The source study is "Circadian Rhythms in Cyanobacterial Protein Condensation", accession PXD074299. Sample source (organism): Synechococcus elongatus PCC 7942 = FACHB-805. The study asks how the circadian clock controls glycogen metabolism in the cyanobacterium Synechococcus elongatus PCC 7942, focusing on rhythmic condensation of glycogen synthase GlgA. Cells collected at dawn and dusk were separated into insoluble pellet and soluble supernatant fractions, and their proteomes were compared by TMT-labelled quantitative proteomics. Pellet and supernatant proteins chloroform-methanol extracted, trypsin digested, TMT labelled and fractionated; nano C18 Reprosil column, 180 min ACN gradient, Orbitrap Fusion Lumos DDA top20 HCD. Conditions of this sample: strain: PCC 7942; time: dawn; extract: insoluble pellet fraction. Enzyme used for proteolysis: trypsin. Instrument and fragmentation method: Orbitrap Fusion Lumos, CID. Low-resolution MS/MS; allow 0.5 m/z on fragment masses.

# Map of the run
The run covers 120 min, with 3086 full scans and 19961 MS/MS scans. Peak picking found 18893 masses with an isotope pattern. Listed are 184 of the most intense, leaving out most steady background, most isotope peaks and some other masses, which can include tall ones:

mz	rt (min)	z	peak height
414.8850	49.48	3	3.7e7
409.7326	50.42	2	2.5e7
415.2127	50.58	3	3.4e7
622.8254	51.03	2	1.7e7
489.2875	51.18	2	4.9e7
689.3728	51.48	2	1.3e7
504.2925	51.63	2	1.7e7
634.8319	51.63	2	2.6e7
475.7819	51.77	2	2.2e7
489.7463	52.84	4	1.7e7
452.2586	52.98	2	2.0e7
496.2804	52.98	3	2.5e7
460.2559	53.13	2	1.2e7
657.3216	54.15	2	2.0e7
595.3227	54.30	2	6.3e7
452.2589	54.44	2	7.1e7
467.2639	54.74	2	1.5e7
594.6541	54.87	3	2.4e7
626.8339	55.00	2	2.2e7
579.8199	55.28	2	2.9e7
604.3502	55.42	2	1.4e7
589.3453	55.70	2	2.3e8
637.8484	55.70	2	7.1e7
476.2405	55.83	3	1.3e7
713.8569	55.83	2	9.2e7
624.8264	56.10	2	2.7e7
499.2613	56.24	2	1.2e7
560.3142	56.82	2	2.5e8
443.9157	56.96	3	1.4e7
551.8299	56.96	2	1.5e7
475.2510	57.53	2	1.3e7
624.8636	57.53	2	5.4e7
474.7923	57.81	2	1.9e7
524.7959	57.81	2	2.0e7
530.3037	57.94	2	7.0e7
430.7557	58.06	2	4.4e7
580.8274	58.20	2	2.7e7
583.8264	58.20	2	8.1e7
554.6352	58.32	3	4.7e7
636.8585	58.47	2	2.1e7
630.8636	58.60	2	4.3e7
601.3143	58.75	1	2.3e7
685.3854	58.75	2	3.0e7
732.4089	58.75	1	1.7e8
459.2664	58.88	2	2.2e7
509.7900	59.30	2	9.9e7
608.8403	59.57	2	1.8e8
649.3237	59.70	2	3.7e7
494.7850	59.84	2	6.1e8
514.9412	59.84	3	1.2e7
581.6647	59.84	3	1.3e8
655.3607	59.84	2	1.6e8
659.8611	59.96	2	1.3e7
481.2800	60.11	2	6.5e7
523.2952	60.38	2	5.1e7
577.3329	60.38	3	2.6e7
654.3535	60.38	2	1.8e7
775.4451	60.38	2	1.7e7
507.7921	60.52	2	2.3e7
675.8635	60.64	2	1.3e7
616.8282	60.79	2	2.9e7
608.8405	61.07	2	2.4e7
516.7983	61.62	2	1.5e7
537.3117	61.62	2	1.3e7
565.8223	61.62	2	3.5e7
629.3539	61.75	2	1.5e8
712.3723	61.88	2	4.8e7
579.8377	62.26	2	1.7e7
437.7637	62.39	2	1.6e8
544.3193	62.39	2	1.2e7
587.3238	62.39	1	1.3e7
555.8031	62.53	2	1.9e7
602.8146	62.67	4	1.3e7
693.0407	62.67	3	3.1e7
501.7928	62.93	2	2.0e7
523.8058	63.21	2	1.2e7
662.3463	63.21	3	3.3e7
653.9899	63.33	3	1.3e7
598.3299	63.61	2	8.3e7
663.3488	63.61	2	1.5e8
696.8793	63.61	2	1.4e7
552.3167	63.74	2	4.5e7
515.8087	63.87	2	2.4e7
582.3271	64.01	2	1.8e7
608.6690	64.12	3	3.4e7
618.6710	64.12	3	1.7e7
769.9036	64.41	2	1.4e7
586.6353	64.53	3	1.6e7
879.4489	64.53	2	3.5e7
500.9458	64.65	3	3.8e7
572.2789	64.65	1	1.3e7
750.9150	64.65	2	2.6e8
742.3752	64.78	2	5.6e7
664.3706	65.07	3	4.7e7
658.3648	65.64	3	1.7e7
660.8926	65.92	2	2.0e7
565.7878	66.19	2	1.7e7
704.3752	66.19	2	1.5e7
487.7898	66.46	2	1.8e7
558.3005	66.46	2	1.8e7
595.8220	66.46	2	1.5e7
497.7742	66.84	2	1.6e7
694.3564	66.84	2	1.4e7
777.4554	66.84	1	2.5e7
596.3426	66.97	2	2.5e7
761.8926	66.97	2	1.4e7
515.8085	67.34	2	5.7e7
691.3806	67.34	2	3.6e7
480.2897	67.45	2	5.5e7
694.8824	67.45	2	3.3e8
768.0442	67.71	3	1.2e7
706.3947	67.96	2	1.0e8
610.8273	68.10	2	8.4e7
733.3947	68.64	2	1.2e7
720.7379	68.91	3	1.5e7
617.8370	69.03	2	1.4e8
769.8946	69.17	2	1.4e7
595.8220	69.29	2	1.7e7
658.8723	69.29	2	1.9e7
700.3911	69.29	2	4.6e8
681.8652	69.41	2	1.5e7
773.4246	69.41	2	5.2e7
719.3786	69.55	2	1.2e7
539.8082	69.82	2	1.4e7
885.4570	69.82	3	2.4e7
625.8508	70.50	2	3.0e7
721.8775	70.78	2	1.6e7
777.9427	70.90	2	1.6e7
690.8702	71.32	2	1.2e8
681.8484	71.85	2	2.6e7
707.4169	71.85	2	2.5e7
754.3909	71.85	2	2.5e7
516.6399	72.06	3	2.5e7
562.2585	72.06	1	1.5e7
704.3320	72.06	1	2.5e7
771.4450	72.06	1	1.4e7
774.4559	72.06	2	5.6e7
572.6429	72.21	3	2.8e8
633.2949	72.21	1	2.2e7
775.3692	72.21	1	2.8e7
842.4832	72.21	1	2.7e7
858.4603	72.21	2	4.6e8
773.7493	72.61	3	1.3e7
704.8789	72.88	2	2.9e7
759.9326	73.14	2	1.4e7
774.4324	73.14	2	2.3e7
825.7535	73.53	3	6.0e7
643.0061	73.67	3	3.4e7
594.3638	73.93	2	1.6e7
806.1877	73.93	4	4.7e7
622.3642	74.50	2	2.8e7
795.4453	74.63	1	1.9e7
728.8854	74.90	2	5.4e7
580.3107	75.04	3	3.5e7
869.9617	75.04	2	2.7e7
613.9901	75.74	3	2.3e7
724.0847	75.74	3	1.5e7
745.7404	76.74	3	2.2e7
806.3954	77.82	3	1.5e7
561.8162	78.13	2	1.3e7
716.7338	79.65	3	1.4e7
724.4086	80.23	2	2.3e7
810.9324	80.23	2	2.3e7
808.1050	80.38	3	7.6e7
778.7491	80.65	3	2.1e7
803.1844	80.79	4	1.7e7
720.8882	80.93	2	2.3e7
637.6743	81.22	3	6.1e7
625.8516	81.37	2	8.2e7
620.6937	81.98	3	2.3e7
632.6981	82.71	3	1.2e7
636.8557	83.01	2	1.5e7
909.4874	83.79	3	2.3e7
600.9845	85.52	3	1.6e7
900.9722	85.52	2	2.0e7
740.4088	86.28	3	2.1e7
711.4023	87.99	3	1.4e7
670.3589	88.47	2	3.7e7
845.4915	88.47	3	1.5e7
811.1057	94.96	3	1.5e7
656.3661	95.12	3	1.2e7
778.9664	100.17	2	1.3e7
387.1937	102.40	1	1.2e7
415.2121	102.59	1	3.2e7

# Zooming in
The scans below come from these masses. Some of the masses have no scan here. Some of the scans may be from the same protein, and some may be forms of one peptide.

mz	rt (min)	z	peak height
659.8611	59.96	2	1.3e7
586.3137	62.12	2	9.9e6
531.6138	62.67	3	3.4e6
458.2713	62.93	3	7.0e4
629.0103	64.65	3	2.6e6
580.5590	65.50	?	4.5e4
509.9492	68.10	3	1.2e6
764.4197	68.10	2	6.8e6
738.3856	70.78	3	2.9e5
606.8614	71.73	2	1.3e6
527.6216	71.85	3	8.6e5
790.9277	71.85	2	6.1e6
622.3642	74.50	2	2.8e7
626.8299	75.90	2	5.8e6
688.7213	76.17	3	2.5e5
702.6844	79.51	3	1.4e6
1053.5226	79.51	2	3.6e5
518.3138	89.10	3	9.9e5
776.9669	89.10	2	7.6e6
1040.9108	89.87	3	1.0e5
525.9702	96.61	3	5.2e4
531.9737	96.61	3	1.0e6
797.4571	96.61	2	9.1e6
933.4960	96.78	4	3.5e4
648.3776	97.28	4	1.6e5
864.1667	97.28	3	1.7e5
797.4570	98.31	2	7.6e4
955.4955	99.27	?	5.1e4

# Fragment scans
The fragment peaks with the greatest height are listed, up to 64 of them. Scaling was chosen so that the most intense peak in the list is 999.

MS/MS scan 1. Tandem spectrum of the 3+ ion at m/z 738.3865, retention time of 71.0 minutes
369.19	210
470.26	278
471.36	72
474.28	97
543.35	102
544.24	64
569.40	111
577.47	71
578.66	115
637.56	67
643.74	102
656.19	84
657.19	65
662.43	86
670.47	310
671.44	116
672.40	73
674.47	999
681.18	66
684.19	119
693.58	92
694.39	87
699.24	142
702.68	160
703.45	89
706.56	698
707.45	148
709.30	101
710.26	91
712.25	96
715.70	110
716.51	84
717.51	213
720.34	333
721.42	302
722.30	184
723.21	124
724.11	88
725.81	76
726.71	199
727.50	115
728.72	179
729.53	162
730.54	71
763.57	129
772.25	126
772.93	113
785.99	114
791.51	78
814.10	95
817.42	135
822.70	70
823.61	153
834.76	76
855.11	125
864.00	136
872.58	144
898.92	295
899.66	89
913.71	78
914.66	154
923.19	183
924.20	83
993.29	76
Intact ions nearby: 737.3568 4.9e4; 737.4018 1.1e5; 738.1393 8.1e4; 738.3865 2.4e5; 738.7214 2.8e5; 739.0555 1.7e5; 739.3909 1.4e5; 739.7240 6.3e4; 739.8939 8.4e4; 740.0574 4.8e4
Peptide call: EVFEQYK[TMT6plex]ENFTVTPPR - near certain
Marked peaks: 369.19 (y3); 470.26 (y4); 569.40 (y5); 670.47 (y6); 817.42 (y7); 709.30 (y10(2+)); 855.11 (y12(2+)); 993.29 (y14(2+)); 577.47 (b7(2+)); 872.58 (b12(2+)); 923.19 (b13(2+)); 471.36 (y4+i); 671.44 (y6+i)

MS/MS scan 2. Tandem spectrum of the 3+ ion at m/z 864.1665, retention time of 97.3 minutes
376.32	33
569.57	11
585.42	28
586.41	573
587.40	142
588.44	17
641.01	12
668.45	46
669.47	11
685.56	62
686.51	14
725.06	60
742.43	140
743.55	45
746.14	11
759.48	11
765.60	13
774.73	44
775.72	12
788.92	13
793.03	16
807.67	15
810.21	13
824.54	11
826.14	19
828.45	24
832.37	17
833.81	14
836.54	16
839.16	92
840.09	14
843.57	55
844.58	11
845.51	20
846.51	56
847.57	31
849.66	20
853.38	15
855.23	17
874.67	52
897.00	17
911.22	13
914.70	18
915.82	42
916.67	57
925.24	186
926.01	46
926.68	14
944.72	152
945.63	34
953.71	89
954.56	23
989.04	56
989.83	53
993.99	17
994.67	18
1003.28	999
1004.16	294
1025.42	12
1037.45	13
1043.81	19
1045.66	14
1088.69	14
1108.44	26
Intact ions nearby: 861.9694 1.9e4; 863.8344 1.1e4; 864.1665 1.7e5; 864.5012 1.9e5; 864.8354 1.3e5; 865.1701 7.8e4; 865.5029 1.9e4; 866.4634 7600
Peptide call: [TMT6plex]-ADLVHQELAEIVEATGVPIK[TMT6plex] - near certain
Marked peaks: 376.32 (y1); 586.41 (y3); 685.56 (y4); 742.43 (y5); 843.57 (y6); 725.06 (b11(2+)); 774.73 (b12(2+)); 839.16 (b13(2+)); 874.67 (b14(2+)); 925.24 (b15(2+)); 953.71 (b16(2+)); 1003.28 (b17(2+)); 944.72 (b16-H2O(2+)); 587.40 (y3+i); 686.51 (y4+i); 743.55 (y5+i); 844.58 (y6+i)

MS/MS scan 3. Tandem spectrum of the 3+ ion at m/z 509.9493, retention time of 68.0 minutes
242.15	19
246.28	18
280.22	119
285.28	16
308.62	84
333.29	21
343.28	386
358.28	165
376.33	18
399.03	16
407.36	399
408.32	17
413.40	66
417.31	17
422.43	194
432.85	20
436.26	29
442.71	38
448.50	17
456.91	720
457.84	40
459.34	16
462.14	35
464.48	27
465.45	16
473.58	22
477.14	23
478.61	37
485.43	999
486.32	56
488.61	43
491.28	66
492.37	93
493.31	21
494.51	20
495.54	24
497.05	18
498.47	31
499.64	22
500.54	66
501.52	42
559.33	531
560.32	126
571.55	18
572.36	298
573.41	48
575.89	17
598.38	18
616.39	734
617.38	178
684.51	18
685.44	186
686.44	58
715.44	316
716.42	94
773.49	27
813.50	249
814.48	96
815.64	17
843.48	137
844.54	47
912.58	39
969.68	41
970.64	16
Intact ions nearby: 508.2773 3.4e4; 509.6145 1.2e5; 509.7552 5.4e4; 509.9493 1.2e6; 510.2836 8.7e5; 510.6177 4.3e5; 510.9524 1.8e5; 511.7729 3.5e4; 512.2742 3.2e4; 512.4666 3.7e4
Peptide call: [TMT6plex]-DNLLQVGPESAR - near certain
Marked peaks: 333.29 (y3); 462.14 (y4); 559.33 (y5); 280.22 (y5(2+)); 616.39 (y6); 308.62 (y6(2+)); 715.44 (y7); 358.28 (y7(2+)); 843.48 (y8); 422.43 (y8(2+)); 572.36 (b3); 685.44 (b4); 343.28 (b4(2+)); 813.50 (b5); 407.36 (b5(2+)); 912.58 (b6); 456.91 (b6(2+)); 969.68 (b7); 485.43 (b7(2+)); 560.32 (y5+i); 573.41 (b3+i); 617.38 (y6+i); 686.44 (b4+i); 716.42 (y7+i); 814.48 (b5+i); 844.54 (y8+i); 970.64 (b7+i)

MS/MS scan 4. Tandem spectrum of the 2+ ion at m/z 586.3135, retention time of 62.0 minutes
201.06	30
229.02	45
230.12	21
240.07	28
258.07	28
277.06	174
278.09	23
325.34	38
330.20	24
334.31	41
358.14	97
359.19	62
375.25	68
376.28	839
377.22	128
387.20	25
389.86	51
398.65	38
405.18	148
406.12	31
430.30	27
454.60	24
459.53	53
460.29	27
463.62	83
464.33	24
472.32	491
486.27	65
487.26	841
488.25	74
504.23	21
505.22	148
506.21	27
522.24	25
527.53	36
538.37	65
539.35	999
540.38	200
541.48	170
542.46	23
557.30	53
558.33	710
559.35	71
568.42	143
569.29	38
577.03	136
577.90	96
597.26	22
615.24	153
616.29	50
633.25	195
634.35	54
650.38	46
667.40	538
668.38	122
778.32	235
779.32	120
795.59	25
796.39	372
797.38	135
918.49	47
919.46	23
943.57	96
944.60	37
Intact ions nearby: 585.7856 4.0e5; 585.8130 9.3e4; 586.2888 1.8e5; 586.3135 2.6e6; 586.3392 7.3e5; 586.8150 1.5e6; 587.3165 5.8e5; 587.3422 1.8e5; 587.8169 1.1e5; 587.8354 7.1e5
Peptide call: EVFEQYK[TMT6plex] - near certain
Marked peaks: 376.28 (y1); 539.35 (y2); 667.40 (y3); 943.57 (y5); 472.32 (y5(2+)); 505.22 (b4); 633.25 (b5); 650.38 (y3-NH3); 358.14 (b3-H2O); 487.26 (b4-H2O); 615.24 (b5-H2O); 778.32 (b6-H2O); 201.06 (a2); 796.39 (y4 or b6); 377.22 (y1+i); 488.25 (b4-H2O+i); 506.21 (b4+i); 540.38 (y2+i); 634.35 (b5+i); 668.38 (y3+i); 944.60 (y5+i)

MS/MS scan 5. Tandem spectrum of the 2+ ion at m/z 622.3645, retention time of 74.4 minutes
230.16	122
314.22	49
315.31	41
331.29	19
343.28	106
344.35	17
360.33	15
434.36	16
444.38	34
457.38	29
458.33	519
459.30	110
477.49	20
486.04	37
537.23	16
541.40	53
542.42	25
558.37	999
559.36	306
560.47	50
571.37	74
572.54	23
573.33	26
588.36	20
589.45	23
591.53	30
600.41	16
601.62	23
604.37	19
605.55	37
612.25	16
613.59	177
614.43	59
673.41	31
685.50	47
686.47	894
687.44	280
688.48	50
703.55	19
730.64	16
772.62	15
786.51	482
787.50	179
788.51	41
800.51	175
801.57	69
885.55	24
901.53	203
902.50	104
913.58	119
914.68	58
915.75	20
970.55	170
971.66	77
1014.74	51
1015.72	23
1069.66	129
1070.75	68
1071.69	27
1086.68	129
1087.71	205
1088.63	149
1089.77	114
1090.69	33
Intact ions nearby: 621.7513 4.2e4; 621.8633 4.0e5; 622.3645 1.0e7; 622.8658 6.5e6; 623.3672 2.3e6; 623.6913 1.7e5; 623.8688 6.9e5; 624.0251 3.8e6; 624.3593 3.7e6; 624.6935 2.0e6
Peptide call: [TMT6plex]-LDLN[Deamidated]NIGVR - very likely; alternatively [TMT6plex]-LDLNN[Deamidated]IGVR - long shot
Marked peaks (first sequence): 331.29 (y3); 444.38 (y4); 558.37 (y5); 673.41 (y6); 786.51 (y7); 901.53 (y8); 343.28 (b1); 458.33 (b2); 571.37 (b3); 686.47 (b4); 800.51 (b5); 913.58 (b6); 970.55 (b7); 1069.66 (b8); 314.22 (y3-NH3); 541.40 (y5-NH3); 885.55 (a6); 613.59 (precursor-H2O(2+)); 459.30 (b2+i); 542.42 (y5-NH3+i); 559.36 (y5+i); 572.54 (b3+i); 687.44 (b4+i); 787.50 (y7+i); 801.57 (b5+i); 902.50 (y8+i); 914.68 (b6+i); 971.66 (b7+i); 1070.75 (b8+i)

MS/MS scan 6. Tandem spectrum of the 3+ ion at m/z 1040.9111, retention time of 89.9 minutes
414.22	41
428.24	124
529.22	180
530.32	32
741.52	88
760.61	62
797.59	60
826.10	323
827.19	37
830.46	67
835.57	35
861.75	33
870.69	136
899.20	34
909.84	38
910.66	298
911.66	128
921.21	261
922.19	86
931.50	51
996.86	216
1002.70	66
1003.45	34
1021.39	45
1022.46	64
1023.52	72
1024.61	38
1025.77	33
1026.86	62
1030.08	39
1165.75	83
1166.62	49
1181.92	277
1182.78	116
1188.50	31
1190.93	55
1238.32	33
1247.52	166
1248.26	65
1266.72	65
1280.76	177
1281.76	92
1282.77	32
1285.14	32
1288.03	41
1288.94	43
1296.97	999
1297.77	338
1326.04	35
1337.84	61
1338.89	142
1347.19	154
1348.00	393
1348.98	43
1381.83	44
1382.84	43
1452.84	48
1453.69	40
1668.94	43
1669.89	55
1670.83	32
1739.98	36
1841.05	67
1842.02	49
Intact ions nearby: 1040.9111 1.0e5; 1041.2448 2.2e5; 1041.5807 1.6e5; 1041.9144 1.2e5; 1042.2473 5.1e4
Peptide call: [TMT6plex]-GQPATLLPSTGTTTIATPELTVLVTPQSP - very likely
Marked peaks: 428.24 (y4); 529.22 (y5); 741.52 (y7); 1280.76 (y12); 1381.83 (y13); 1452.84 (y14); 797.59 (b6); 910.66 (b7); 1668.94 (b15); 1739.98 (b16); 870.69 (b16(2+)); 1841.05 (b17); 921.21 (b17(2+)); 1190.93 (b22(2+)); 1247.52 (b23(2+)); 1296.97 (b24(2+)); 1347.19 (b25(2+)); 1165.75 (y11-H2O); 826.10 (b15-H2O(2+)); 1181.92 (b22-H2O(2+)); 1238.32 (b23-H2O(2+)); 530.32 (y5+i); 911.66 (b7+i); 1281.76 (y12+i); 1382.84 (y13+i); 1453.69 (y14+i); 1669.89 (b15+i); 1842.02 (b17+i)

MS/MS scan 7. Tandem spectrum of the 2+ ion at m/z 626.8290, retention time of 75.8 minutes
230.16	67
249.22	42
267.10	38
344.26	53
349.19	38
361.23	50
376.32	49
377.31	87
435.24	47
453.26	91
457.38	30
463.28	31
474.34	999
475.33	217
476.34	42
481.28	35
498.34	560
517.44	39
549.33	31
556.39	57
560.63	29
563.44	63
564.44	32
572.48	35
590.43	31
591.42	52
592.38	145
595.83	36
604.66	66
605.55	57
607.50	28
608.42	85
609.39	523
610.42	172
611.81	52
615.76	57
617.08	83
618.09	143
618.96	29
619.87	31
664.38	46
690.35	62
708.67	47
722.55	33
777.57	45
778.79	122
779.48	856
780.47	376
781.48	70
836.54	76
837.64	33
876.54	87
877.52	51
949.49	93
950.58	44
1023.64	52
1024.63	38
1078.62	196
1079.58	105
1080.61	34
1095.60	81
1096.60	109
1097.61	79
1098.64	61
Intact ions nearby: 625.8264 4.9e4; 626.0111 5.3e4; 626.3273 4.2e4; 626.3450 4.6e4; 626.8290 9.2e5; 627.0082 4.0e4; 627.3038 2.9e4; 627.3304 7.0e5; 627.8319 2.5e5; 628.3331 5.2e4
Peptide call: [TMT6plex]-FWTDGIER - near certain
Marked peaks: 474.34 (y4); 690.35 (y6); 876.54 (y7); 377.31 (b1); 563.44 (b2); 664.38 (b3); 779.48 (b4); 836.54 (b5); 949.49 (b6); 1078.62 (b7); 457.38 (y4-NH3); 618.09 (precursor-H2O(2+)); 475.33 (y4+i); 564.44 (b2+i); 780.47 (b4+i); 837.64 (b5+i); 877.52 (y7+i); 950.58 (b6+i); 1079.58 (b7+i)

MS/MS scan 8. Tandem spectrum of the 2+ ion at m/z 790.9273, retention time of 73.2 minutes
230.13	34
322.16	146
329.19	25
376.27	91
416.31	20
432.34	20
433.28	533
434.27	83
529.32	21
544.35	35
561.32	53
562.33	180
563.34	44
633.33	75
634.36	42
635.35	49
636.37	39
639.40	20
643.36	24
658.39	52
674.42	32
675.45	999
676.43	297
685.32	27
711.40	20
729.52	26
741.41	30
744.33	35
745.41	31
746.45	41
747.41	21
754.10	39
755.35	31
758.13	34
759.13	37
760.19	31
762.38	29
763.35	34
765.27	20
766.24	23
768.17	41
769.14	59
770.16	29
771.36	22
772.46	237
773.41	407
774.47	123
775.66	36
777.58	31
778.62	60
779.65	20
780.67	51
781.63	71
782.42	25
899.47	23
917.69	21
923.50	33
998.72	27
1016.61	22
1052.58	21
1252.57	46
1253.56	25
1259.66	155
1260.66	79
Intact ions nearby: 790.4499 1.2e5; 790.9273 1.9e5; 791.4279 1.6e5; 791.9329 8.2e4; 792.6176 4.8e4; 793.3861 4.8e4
Peptide call: [TMT6plex]-VSIESATVAGDFR - very likely
Marked peaks: 322.16 (y2); 765.27 (y7); 923.50 (y9); 1052.58 (y10); 1252.57 (y12); 329.19 (b1); 416.31 (b2); 529.32 (b3); 658.39 (b4); 917.69 (b7); 1016.61 (b8); 1259.66 (b11); 899.47 (b7-H2O); 1253.56 (y12+i); 1260.66 (b11+i)

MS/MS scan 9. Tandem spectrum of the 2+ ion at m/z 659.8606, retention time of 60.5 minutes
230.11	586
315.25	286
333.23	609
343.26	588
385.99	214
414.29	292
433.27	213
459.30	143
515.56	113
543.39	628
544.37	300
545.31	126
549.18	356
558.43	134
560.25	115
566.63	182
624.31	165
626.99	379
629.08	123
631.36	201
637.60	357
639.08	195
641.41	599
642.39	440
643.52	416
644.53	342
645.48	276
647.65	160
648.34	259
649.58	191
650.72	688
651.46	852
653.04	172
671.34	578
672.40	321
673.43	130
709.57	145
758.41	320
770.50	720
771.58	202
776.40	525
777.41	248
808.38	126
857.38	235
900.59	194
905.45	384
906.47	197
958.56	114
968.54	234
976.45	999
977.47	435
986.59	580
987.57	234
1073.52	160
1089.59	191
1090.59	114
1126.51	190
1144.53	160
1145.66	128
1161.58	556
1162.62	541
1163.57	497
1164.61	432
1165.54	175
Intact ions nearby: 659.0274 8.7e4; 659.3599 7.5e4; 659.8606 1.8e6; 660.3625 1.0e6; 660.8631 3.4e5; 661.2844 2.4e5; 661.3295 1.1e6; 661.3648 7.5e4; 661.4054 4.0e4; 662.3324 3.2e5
Peptide call: [TMT6plex]-LAEQVSESAR - near certain
Marked peaks: 333.23 (y3); 549.18 (y5); 648.34 (y6); 776.40 (y7); 905.45 (y8); 976.45 (y9); 343.26 (b1); 414.29 (b2); 543.39 (b3); 671.34 (b4); 770.50 (b5); 857.38 (b6); 986.59 (b7); 1073.52 (b8); 1144.53 (b9); 631.36 (y6-NH3); 968.54 (b7-H2O); 1126.51 (b9-H2O); 315.25 (a1); 958.56 (a7 or y9-H2O); 650.72 (precursor-H2O(2+)); 544.37 (b3+i); 672.40 (b4+i); 771.58 (b5+i); 777.41 (y7+i); 906.47 (y8+i); 977.47 (y9+i); 987.57 (b7+i); 1145.66 (b9+i)

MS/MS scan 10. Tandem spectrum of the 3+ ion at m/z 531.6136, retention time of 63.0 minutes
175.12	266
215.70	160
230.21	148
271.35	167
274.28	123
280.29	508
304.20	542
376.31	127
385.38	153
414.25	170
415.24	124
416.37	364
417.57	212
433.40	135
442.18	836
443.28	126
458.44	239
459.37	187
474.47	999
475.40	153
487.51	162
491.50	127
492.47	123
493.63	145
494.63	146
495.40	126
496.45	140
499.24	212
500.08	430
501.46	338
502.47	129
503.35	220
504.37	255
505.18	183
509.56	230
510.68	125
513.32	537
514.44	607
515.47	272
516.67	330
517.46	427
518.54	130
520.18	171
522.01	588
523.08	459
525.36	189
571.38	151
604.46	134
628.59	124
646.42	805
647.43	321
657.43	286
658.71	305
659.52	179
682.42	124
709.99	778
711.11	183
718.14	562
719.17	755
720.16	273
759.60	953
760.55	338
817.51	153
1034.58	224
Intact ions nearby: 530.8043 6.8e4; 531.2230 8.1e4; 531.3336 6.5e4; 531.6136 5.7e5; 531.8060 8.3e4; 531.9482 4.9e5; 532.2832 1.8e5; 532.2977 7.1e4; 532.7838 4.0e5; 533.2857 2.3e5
Peptide call: [TMT6plex]-SVTELC[Carbamidomethyl]DEVRR - near certain
Marked peaks: 175.12 (y1); 215.70 (y3(2+)); 280.29 (y4(2+)); 474.47 (y7(2+)); 416.37 (b2); 517.46 (b3); 646.42 (b4); 759.60 (b5); 1034.58 (b7); 709.99 (b10(2+)); 518.54 (b3+i); 647.43 (b4+i); 760.55 (b5+i)

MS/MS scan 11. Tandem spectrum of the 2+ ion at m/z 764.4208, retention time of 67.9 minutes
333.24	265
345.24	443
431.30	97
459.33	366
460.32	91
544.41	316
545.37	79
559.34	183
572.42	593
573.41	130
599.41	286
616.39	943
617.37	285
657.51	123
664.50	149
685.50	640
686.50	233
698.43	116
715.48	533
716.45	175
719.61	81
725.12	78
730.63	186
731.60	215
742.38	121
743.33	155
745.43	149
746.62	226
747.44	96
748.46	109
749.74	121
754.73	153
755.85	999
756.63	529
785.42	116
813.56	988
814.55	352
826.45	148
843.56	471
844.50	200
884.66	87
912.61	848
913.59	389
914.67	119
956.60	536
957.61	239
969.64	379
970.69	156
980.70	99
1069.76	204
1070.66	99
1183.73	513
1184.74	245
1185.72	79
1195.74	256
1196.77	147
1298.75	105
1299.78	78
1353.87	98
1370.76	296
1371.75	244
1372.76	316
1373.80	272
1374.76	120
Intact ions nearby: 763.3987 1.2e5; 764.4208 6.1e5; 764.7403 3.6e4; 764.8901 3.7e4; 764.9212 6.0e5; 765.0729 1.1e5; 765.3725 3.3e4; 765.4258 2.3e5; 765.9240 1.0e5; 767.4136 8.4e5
The same neutral mass as scan 3, at another charge and at about the same time. Shared peaks include that scan's b5, b6, b7, y3, y5, y6, y7 and y8.
Peptide call: [TMT6plex]-DNLLQVGPESAR - near certain
Marked peaks: 333.24 (y3); 559.34 (y5); 616.39 (y6); 715.48 (y7); 843.56 (y8); 956.60 (y9); 1069.76 (y10); 1183.73 (y11); 345.24 (b1); 459.33 (b2); 572.42 (b3); 685.50 (b4); 813.56 (b5); 912.61 (b6); 969.64 (b7); 1195.74 (b9); 1353.87 (b11); 698.43 (y7-NH3); 826.45 (y8-NH3); 431.30 (a2); 544.41 (a3); 657.51 (a4); 884.66 (a6); 755.85 (precursor-H2O(2+)); 460.32 (b2+i); 573.41 (b3+i); 617.37 (y6+i); 686.50 (b4+i); 716.45 (y7+i); 814.55 (b5+i); 844.50 (y8+i); 913.59 (b6+i); 957.61 (y9+i); 970.69 (b7+i); 1070.66 (y10+i); 1184.74 (y11+i); 1196.77 (b9+i)

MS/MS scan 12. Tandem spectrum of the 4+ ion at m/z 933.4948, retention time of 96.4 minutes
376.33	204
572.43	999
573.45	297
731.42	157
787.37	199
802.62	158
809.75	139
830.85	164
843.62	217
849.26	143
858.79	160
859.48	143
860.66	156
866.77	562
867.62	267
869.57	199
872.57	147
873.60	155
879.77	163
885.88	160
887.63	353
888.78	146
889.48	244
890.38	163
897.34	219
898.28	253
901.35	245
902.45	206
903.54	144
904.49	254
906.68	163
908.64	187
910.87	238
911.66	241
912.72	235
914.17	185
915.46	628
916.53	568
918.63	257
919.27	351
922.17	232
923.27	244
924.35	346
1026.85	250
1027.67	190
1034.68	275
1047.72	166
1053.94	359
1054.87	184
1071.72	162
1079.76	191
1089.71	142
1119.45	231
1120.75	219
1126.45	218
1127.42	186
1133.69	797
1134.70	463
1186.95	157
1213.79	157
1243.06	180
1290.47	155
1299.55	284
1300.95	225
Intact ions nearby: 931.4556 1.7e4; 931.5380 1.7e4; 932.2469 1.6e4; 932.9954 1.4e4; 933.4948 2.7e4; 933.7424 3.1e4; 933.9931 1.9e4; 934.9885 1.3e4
Peptide call: [TMT6plex]-QLESEAFVPIFYSESLSITMTNQQGQPVK[TMT6plex] with an M+1 precursor - likely
Marked peaks: 376.33 (y1); 1120.75 (y18(2+)); 1299.55 (y21(2+)); 1034.68 (b7); 1133.69 (b8); 869.57 (b6-H2O); 1213.79 (b9-NH3); 1026.85 (b16-H2O(2+)); 572.43 (y3 or a3); 887.63 (b6 or y14(2+)); 1134.70 (b8+i)

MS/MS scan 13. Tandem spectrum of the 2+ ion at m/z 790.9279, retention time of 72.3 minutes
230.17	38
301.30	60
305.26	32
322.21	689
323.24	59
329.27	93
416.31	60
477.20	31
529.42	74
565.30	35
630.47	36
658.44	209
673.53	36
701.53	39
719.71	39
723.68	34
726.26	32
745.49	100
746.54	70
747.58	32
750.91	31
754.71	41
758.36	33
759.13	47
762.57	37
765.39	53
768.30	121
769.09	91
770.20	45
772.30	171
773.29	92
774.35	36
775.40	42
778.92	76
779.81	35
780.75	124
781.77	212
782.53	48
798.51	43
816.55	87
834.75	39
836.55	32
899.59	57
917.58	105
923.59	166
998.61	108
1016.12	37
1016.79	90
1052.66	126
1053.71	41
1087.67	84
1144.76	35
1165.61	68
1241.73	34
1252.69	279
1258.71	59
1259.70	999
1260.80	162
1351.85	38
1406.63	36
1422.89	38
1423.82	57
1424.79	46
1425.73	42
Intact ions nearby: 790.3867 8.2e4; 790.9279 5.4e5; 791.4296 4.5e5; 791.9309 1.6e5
Same precursor as scan 8. The peaks in common include scan 8's b7, b8, b11, y2, y7, y9, y10 and y12.
Peptide call: [TMT6plex]-VSIESATVAGDFR - near certain
Marked peaks: 322.21 (y2); 565.30 (y5); 765.39 (y7); 836.55 (y8); 923.59 (y9); 1052.66 (y10); 1165.61 (y11); 1252.69 (y12); 329.27 (b1); 416.31 (b2); 529.42 (b3); 658.44 (b4); 745.49 (b5); 816.55 (b6); 917.58 (b7); 1016.79 (b8); 1087.67 (b9); 1144.76 (b10); 1259.70 (b11); 305.26 (y2-NH3); 477.20 (y4-NH3); 798.51 (b6-H2O); 899.59 (b7-H2O); 998.61 (b8-H2O); 1241.73 (b11-H2O); 301.30 (a1); 630.47 (a4); 781.77 (precursor-H2O(2+)); 1053.71 (y10+i); 1260.80 (b11+i)

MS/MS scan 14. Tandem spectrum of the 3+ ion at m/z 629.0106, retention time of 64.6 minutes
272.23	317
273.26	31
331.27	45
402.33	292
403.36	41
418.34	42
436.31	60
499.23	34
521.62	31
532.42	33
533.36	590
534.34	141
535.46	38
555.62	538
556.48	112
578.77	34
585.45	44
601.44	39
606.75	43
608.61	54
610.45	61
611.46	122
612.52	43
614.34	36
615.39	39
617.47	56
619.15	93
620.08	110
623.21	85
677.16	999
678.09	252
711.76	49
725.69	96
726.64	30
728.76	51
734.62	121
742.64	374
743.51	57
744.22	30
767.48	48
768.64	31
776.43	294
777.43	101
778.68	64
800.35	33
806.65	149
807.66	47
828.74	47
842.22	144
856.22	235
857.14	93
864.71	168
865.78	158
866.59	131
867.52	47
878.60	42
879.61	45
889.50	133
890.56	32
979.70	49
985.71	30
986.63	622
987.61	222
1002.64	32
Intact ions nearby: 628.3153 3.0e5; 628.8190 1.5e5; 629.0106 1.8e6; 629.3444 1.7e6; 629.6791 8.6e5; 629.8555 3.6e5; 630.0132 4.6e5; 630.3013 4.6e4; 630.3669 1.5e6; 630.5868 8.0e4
Peptide call: [TMT6plex]-GMN[Deamidated]GGEIIVRPEAGVR - very likely
Marked peaks: 331.27 (y3); 402.33 (y4); 555.62 (y10(2+)); 620.08 (y11(2+)); 677.16 (y13(2+)); 734.62 (y14(2+)); 418.34 (b2); 533.36 (b3); 776.43 (b6); 889.50 (b7); 1002.64 (b8); 742.64 (b12(2+)); 806.65 (b14(2+)); 856.22 (b15(2+)); 610.45 (y6-H2O); 767.48 (y7-NH3); 725.69 (y14-H2O(2+)); 623.21 (precursor-H2O(3+)); 403.36 (y4+i); 534.34 (b3+i); 768.64 (y7-NH3+i); 777.43 (b6+i); 890.56 (b7+i)

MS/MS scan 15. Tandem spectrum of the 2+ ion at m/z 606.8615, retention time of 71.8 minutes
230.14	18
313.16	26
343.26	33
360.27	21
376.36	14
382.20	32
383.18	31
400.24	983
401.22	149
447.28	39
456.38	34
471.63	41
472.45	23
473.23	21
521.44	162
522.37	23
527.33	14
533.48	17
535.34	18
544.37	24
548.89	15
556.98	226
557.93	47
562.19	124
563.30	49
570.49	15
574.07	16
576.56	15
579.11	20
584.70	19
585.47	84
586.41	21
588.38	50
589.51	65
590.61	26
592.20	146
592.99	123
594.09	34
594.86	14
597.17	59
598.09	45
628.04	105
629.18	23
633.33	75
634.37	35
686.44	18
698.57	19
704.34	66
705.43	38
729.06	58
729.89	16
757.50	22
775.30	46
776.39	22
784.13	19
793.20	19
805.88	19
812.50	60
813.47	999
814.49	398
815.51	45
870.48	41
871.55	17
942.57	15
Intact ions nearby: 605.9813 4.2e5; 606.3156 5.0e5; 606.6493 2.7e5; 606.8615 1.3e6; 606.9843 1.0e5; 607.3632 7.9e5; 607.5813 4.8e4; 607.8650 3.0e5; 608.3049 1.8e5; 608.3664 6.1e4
Peptide call: [TMT6plex]-ILEIDPQR - near certain
Marked peaks: 400.24 (y3); 757.50 (y6); 870.48 (y7); 343.26 (b1); 456.38 (b2); 585.47 (b3); 813.47 (b5); 382.20 (y3-H2O); 401.22 (y3+i); 586.41 (b3+i); 814.49 (b5+i); 871.55 (y7+i)

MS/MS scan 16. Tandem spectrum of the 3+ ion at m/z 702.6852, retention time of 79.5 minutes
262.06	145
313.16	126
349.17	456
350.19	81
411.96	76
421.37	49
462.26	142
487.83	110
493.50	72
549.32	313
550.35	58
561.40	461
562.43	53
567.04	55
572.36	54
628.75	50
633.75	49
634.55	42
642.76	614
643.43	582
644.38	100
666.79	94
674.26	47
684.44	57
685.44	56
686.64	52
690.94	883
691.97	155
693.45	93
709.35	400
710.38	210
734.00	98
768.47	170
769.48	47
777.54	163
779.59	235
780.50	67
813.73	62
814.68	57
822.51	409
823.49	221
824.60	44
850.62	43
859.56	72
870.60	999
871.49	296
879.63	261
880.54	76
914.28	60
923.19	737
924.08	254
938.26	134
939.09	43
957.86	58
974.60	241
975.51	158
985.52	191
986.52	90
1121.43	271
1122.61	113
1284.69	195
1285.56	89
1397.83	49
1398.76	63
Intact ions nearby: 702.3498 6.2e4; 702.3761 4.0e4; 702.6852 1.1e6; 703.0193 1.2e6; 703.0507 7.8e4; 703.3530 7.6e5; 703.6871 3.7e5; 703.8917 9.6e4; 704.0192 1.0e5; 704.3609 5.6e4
Peptide call: [TMT6plex]-ALGTASEDFYIC[Carbamidomethyl]SLSSR - near certain
Marked peaks: 262.06 (y2); 349.17 (y3); 462.26 (y4); 549.32 (y5); 709.35 (y6); 822.51 (y7); 411.96 (y7(2+)); 985.52 (y8); 493.50 (y8(2+)); 567.04 (y9(2+)); 572.36 (b4); 643.43 (b5); 859.56 (b7); 974.60 (b8); 487.83 (b8(2+)); 561.40 (b9(2+)); 1284.69 (b10); 642.76 (b10(2+)); 1397.83 (b11); 779.59 (b12(2+)); 879.63 (b14(2+)); 923.19 (b15(2+)); 633.75 (b10-H2O(2+)); 870.60 (b14-H2O(2+)); 350.19 (y3+i); 550.35 (y5+i); 644.38 (b5+i); 710.38 (y6+i); 823.49 (y7+i); 975.51 (b8+i); 986.52 (y8+i); 1285.56 (b10+i)

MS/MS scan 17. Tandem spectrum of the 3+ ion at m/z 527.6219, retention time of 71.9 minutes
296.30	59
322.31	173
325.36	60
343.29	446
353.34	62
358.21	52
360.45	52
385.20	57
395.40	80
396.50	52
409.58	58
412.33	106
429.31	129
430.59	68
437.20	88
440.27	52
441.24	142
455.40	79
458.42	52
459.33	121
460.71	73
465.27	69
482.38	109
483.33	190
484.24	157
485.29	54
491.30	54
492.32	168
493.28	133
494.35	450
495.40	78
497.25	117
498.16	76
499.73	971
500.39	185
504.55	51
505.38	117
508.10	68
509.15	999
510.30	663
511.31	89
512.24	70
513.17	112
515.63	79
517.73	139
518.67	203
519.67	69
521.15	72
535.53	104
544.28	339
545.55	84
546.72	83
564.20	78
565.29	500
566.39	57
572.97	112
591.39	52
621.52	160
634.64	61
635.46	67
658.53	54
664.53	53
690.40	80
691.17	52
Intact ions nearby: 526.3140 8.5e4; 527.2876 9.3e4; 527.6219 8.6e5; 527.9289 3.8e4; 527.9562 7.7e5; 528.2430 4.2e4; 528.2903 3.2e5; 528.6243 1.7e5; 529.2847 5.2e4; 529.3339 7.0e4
The same neutral mass as scan 13, in a different charge state and at about the same time. The peaks in common include scan 13's b4, y2 and y5.
Peptide call: [TMT6plex]-VSIESATVAGDFR - very likely
Marked peaks: 322.31 (y2); 437.20 (y3); 494.35 (y4); 565.29 (y5); 664.53 (y6); 658.53 (b4); 459.33 (b7(2+)); 509.15 (b8(2+)); 544.28 (b9(2+)); 572.97 (b10(2+)); 535.53 (b9-H2O(2+)); 621.52 (b11-H2O(2+)); 495.40 (y4+i); 566.39 (y5+i)

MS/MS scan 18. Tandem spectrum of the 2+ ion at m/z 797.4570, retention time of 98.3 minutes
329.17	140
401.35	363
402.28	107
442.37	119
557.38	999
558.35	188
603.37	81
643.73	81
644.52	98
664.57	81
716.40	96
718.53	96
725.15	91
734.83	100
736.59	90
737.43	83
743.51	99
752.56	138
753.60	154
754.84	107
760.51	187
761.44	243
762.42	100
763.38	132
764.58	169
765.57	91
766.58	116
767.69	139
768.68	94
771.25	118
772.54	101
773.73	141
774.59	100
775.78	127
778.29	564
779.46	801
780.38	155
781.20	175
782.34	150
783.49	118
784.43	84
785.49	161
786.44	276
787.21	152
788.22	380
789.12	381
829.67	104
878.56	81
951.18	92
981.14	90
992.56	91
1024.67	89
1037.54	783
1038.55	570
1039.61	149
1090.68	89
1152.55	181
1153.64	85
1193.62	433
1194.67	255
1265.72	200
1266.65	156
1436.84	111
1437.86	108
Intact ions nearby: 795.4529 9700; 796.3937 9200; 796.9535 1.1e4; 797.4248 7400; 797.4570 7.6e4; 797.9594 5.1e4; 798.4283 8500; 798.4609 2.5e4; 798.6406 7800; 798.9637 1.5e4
Peptide call: [TMT6plex]-VLDSFSLSDLLR - near certain
Marked peaks: 401.35 (y3); 603.37 (y5); 716.40 (y6); 1037.54 (y9); 1152.55 (y10); 1265.72 (y11); 329.17 (b1); 442.37 (b2); 557.38 (b3); 644.52 (b4); 878.56 (b6); 1193.62 (b9); 785.49 (y7-H2O); 786.44 (y7-NH3); 763.38 (a5); 788.22 (precursor-H2O(2+)); 558.35 (b3+i); 1038.55 (y9+i); 1153.64 (y10+i); 1194.67 (b9+i); 1266.65 (y11+i)

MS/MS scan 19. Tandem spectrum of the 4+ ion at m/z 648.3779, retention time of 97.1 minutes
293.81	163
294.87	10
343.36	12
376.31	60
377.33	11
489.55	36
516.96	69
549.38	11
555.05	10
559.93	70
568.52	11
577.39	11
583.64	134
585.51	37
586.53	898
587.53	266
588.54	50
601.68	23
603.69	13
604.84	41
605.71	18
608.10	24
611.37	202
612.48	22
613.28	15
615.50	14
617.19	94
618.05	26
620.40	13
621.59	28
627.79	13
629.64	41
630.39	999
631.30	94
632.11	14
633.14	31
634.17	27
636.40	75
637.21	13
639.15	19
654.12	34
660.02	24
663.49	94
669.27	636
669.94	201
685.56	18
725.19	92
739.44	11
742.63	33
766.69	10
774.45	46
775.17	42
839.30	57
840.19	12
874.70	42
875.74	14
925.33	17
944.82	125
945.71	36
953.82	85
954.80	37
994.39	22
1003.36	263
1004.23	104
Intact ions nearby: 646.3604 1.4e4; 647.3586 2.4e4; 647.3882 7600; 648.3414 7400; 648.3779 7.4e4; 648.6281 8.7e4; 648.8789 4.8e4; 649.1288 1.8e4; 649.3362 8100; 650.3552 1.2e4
Same neutral mass as scan 2, at another charge and at about the same time. Recurring here: scan 2's b11(2+), b12(2+), b14(2+), b16(2+), b17(2+), y1, y3 and y5.
Peptide call: [TMT6plex]-ADLVHQELAEIVEATGVPIK[TMT6plex] - near certain
Marked peaks: 376.31 (y1); 489.55 (y2); 586.53 (y3); 293.81 (y3(2+)); 742.63 (y5); 725.19 (b11(2+)); 774.45 (b12(2+)); 874.70 (b14(2+)); 953.82 (b16(2+)); 1003.36 (b17(2+)); 377.33 (y1+i); 587.53 (y3+i)

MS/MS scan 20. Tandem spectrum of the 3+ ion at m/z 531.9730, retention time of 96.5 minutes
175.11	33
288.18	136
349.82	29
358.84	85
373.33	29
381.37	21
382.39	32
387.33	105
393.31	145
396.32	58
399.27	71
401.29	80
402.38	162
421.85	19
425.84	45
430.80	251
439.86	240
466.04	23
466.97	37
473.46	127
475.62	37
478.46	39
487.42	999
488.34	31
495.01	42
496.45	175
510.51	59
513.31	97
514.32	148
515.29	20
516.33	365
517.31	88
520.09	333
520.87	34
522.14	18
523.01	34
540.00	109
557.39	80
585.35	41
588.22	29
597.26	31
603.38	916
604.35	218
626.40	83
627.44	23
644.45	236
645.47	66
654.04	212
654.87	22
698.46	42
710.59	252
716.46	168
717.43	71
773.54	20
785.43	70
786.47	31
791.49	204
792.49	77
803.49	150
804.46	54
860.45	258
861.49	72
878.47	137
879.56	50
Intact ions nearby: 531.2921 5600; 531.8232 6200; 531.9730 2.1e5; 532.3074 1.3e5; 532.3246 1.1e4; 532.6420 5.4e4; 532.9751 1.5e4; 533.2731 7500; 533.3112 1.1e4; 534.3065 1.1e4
Same neutral mass as scan 18, at another charge, but 2 min earlier. Shared peaks include that scan's b3, b4, b6, y3, y5 and y6.
Peptide call: [TMT6plex]-VLDSFSLSDLLR - near certain
Marked peaks: 175.11 (y1); 288.18 (y2); 401.29 (y3); 516.33 (y4); 603.38 (y5); 716.46 (y6); 358.84 (y6(2+)); 803.49 (y7); 402.38 (y7(2+)); 557.39 (b3); 644.45 (b4); 791.49 (b5); 878.47 (b6); 439.86 (b6(2+)); 496.45 (b7(2+)); 540.00 (b8(2+)); 654.04 (b10(2+)); 710.59 (b11(2+)); 585.35 (y5-H2O); 698.46 (y6-H2O); 393.31 (y7-H2O(2+)); 626.40 (b4-H2O); 430.80 (b6-H2O(2+)); 487.42 (b7-H2O(2+)); 517.31 (y4+i); 604.35 (y5+i); 627.44 (b4-H2O+i); 645.47 (b4+i); 717.43 (y6+i); 792.49 (b5+i); 804.46 (y7+i); 879.56 (b6+i)

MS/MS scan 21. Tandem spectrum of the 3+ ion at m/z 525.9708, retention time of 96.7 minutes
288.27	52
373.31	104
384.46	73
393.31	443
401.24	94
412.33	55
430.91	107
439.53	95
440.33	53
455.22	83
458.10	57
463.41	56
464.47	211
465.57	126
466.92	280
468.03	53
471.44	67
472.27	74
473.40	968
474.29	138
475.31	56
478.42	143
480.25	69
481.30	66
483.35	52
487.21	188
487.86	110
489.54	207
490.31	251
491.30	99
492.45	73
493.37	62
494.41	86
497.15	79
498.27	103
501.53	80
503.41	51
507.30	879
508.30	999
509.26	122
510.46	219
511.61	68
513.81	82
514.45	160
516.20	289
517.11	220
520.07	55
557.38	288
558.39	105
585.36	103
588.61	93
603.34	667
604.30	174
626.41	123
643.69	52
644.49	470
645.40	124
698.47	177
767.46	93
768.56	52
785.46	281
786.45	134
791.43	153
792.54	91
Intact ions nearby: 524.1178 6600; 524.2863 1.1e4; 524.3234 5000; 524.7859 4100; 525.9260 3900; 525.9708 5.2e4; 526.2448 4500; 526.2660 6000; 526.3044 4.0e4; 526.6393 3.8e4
Relative to scan 20, the neutral mass is about 18.01 Da lighter. Shared peaks include that scan's b3, b4, b5, y2, y3, y4 and y5. Shifted by that mass, divided by the ion's charge: that scan's b6(2+) to 430.91, b7(2+) to 487.21, y7 to 785.46, y7(2+) to 393.31.
Peptide call: [TMT6plex]-VLDSFS[Dehydrated]LSDLLR - likely; alternatively [TMT6plex]-VLDSFSLSD[Dehydrated]LLR - long shot
Marked peaks (first sequence): 288.27 (y2); 401.24 (y3); 516.20 (y4); 603.34 (y5); 785.46 (y7); 393.31 (y7(2+)); 466.92 (y8(2+)); 510.46 (y9(2+)); 557.38 (b3); 644.49 (b4); 791.43 (b5); 430.91 (b6(2+)); 487.21 (b7(2+)); 588.61 (b9(2+)); 498.27 (y4-H2O); 585.36 (y5-H2O); 626.41 (b4-H2O); 478.42 (b7-H2O(2+)); 558.39 (b3+i); 604.30 (y5+i); 645.40 (b4+i); 786.45 (y7+i); 792.54 (b5+i)

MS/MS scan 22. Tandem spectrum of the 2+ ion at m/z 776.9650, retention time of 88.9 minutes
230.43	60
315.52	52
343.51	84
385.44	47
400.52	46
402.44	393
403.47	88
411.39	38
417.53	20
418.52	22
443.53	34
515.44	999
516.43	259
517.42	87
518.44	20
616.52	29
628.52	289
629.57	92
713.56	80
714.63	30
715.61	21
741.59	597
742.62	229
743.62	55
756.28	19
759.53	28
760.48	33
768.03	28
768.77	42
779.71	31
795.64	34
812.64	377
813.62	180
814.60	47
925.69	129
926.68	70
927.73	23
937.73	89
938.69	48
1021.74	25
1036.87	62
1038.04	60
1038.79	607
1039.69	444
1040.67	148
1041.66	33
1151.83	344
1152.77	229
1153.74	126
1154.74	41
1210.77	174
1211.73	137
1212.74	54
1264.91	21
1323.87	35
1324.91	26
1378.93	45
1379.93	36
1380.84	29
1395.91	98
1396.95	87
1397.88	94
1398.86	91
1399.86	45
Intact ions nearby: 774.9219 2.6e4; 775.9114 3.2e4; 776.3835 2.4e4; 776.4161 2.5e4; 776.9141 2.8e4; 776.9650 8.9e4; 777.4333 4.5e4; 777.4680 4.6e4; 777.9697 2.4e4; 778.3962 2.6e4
Peptide call: [TMT6plex]-IGDLLPVVDLNR - near certain
Marked peaks: 402.44 (y3); 517.42 (y4); 616.52 (y5); 812.64 (y7); 925.69 (y8); 1038.79 (y9); 1153.74 (y10); 1210.77 (y11); 343.51 (b1); 400.52 (b2); 515.44 (b3); 628.52 (b4); 741.59 (b5); 937.73 (b7); 1036.87 (b8); 1151.83 (b9); 1264.91 (b10); 1378.93 (b11); 385.44 (y3-NH3); 795.64 (y7-NH3); 1021.74 (y9-NH3); 315.52 (a1); 713.56 (a5); 768.03 (precursor-H2O(2+)); 403.47 (y3+i); 516.43 (b3+i); 518.44 (y4+i); 629.57 (b4+i); 742.62 (b5+i); 813.62 (y7+i); 926.68 (y8+i); 938.69 (b7+i); 1039.69 (y9+i); 1152.77 (b9+i); 1154.74 (y10+i); 1211.73 (y11+i); 1379.93 (b11+i)

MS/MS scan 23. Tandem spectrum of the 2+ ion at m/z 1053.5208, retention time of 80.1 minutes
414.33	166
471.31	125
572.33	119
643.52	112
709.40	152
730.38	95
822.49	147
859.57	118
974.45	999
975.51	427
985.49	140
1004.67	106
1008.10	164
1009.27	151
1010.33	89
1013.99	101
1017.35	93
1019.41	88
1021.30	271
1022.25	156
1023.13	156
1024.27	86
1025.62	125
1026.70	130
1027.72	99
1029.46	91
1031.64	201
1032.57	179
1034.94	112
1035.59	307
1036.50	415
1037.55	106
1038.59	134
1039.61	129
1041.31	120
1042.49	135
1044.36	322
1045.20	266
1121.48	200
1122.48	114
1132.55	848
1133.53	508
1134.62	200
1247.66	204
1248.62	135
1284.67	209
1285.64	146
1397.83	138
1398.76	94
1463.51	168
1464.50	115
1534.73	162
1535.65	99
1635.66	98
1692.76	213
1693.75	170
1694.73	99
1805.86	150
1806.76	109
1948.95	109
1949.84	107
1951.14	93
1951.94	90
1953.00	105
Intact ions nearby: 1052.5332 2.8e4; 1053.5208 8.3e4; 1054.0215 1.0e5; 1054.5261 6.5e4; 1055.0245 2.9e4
The same neutral mass as scan 16, in a different charge state. Shared peaks include scan 16's b5, b7, b8, b10, b11, y6, y7 and y8.
Peptide call: [TMT6plex]-ALGTASEDFYIC[Carbamidomethyl]SLSSR - near certain
Marked peaks: 709.40 (y6); 822.49 (y7); 985.49 (y8); 1132.55 (y9); 1247.66 (y10); 1534.73 (y13); 1635.66 (y14); 1692.76 (y15); 1805.86 (y16); 414.33 (b2); 471.31 (b3); 572.33 (b4); 643.52 (b5); 730.38 (b6); 859.57 (b7); 974.45 (b8); 1121.48 (b9); 1284.67 (b10); 1397.83 (b11); 1044.36 (precursor-H2O(2+)); 975.51 (b8+i); 1122.48 (b9+i); 1133.53 (y9+i); 1248.62 (y10+i); 1285.64 (b10+i); 1398.76 (b11+i); 1535.65 (y13+i); 1693.75 (y15+i); 1806.76 (y16+i)

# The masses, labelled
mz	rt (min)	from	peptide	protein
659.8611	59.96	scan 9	[TMT6plex]-LAEQVSESAR	Modulator of DNA gyrase (Q31NQ0)
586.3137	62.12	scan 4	EVFEQYK[TMT6plex]	psbU
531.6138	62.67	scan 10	[TMT6plex]-SVTELC[Carbamidomethyl]DEVRR	Type IV pilus assembly protein PilM (Q31KD6)
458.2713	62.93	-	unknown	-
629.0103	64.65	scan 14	[TMT6plex]-GMN[Deamidated]GGEIIVRPEAGVR	glutamate synthase (ferredoxin) (Q31PU9)
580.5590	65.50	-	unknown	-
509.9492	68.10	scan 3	[TMT6plex]-DNLLQVGPESAR	glutamate synthase (ferredoxin) (Q31PU9)
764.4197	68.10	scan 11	[TMT6plex]-DNLLQVGPESAR	glutamate synthase (ferredoxin) (Q31PU9)
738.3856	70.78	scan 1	EVFEQYK[TMT6plex]ENFTVTPPR	psbU
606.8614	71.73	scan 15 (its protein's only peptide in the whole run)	[TMT6plex]-ILEIDPQR	aspartate kinase (Q31PI8) (rests on one peptide)
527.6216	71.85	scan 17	[TMT6plex]-VSIESATVAGDFR	Modulator of DNA gyrase (Q31NQ0)
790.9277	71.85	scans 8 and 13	[TMT6plex]-VSIESATVAGDFR	Modulator of DNA gyrase (Q31NQ0)
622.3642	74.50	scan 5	[TMT6plex]-LDLN[Deamidated]NIGVR (site uncertain)	psbU
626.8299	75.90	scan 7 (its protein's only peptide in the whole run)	[TMT6plex]-FWTDGIER	cpcT (rests on one peptide)
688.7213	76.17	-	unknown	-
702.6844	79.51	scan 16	[TMT6plex]-ALGTASEDFYIC[Carbamidomethyl]SLSSR	glutamate synthase (ferredoxin) (Q31PU9)
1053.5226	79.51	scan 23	[TMT6plex]-ALGTASEDFYIC[Carbamidomethyl]SLSSR	glutamate synthase (ferredoxin) (Q31PU9)
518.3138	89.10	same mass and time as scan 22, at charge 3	[TMT6plex]-IGDLLPVVDLNR	glutamate synthase (ferredoxin) (Q31PU9)
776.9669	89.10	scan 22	[TMT6plex]-IGDLLPVVDLNR	glutamate synthase (ferredoxin) (Q31PU9)
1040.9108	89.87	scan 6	[TMT6plex]-GQPATLLPSTGTTTIATPELTVLVTPQSP	DUF1400 domain-containing protein (Q31R96)
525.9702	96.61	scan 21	[TMT6plex]-VLDSFS[Dehydrated]LSDLLR (uncertain)	Type IV pilus assembly protein PilM (Q31KD6), if the peptide is right
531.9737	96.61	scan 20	[TMT6plex]-VLDSFSLSDLLR	Type IV pilus assembly protein PilM (Q31KD6)
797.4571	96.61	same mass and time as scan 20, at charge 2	[TMT6plex]-VLDSFSLSDLLR	Type IV pilus assembly protein PilM (Q31KD6)
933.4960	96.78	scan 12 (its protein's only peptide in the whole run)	[TMT6plex]-QLESEAFVPIFYSESLSITMTNQQGQPVK[TMT6plex] with an M+1 precursor (uncertain)	Tic22-like (Q31M27), if the peptide is right (rests on one peptide)
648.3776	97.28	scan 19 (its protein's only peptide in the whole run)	[TMT6plex]-ADLVHQELAEIVEATGVPIK[TMT6plex]	deoC (rests on one peptide)
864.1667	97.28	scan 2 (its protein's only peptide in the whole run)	[TMT6plex]-ADLVHQELAEIVEATGVPIK[TMT6plex]	deoC (rests on one peptide)
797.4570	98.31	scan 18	[TMT6plex]-VLDSFSLSDLLR	Type IV pilus assembly protein PilM (Q31KD6)
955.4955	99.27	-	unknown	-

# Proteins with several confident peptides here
- Scans 1, 4 and 5: 3 peptides of Photosystem II extrinsic protein U (psbU, Q31M07). These scans cover residues 58-66 and 105-120 of its 136 residues.
- Scans 3, 11, 14, 16, 22 and 23: 4 peptides of glutamate synthase (ferredoxin) (Synpcc7942_0890, Q31PU9). These scans cover residues 185-201, 286-297, 553-564 and 1355-1370 of its 1536 residues.
- Scans 8, 9, 13 and 17: 2 peptides of Modulator of DNA gyrase (Synpcc7942_1289, Q31NQ0). These scans cover residues 8-17 and 400-412 of its 446 residues.
- Scans 10, 18 and 20: 2 peptides of Type IV pilus assembly protein PilM (Synpcc7942_2453, Q31KD6). These scans cover residues 57-68 and 272-282 of its 359 residues. Scan 21 may belong here too.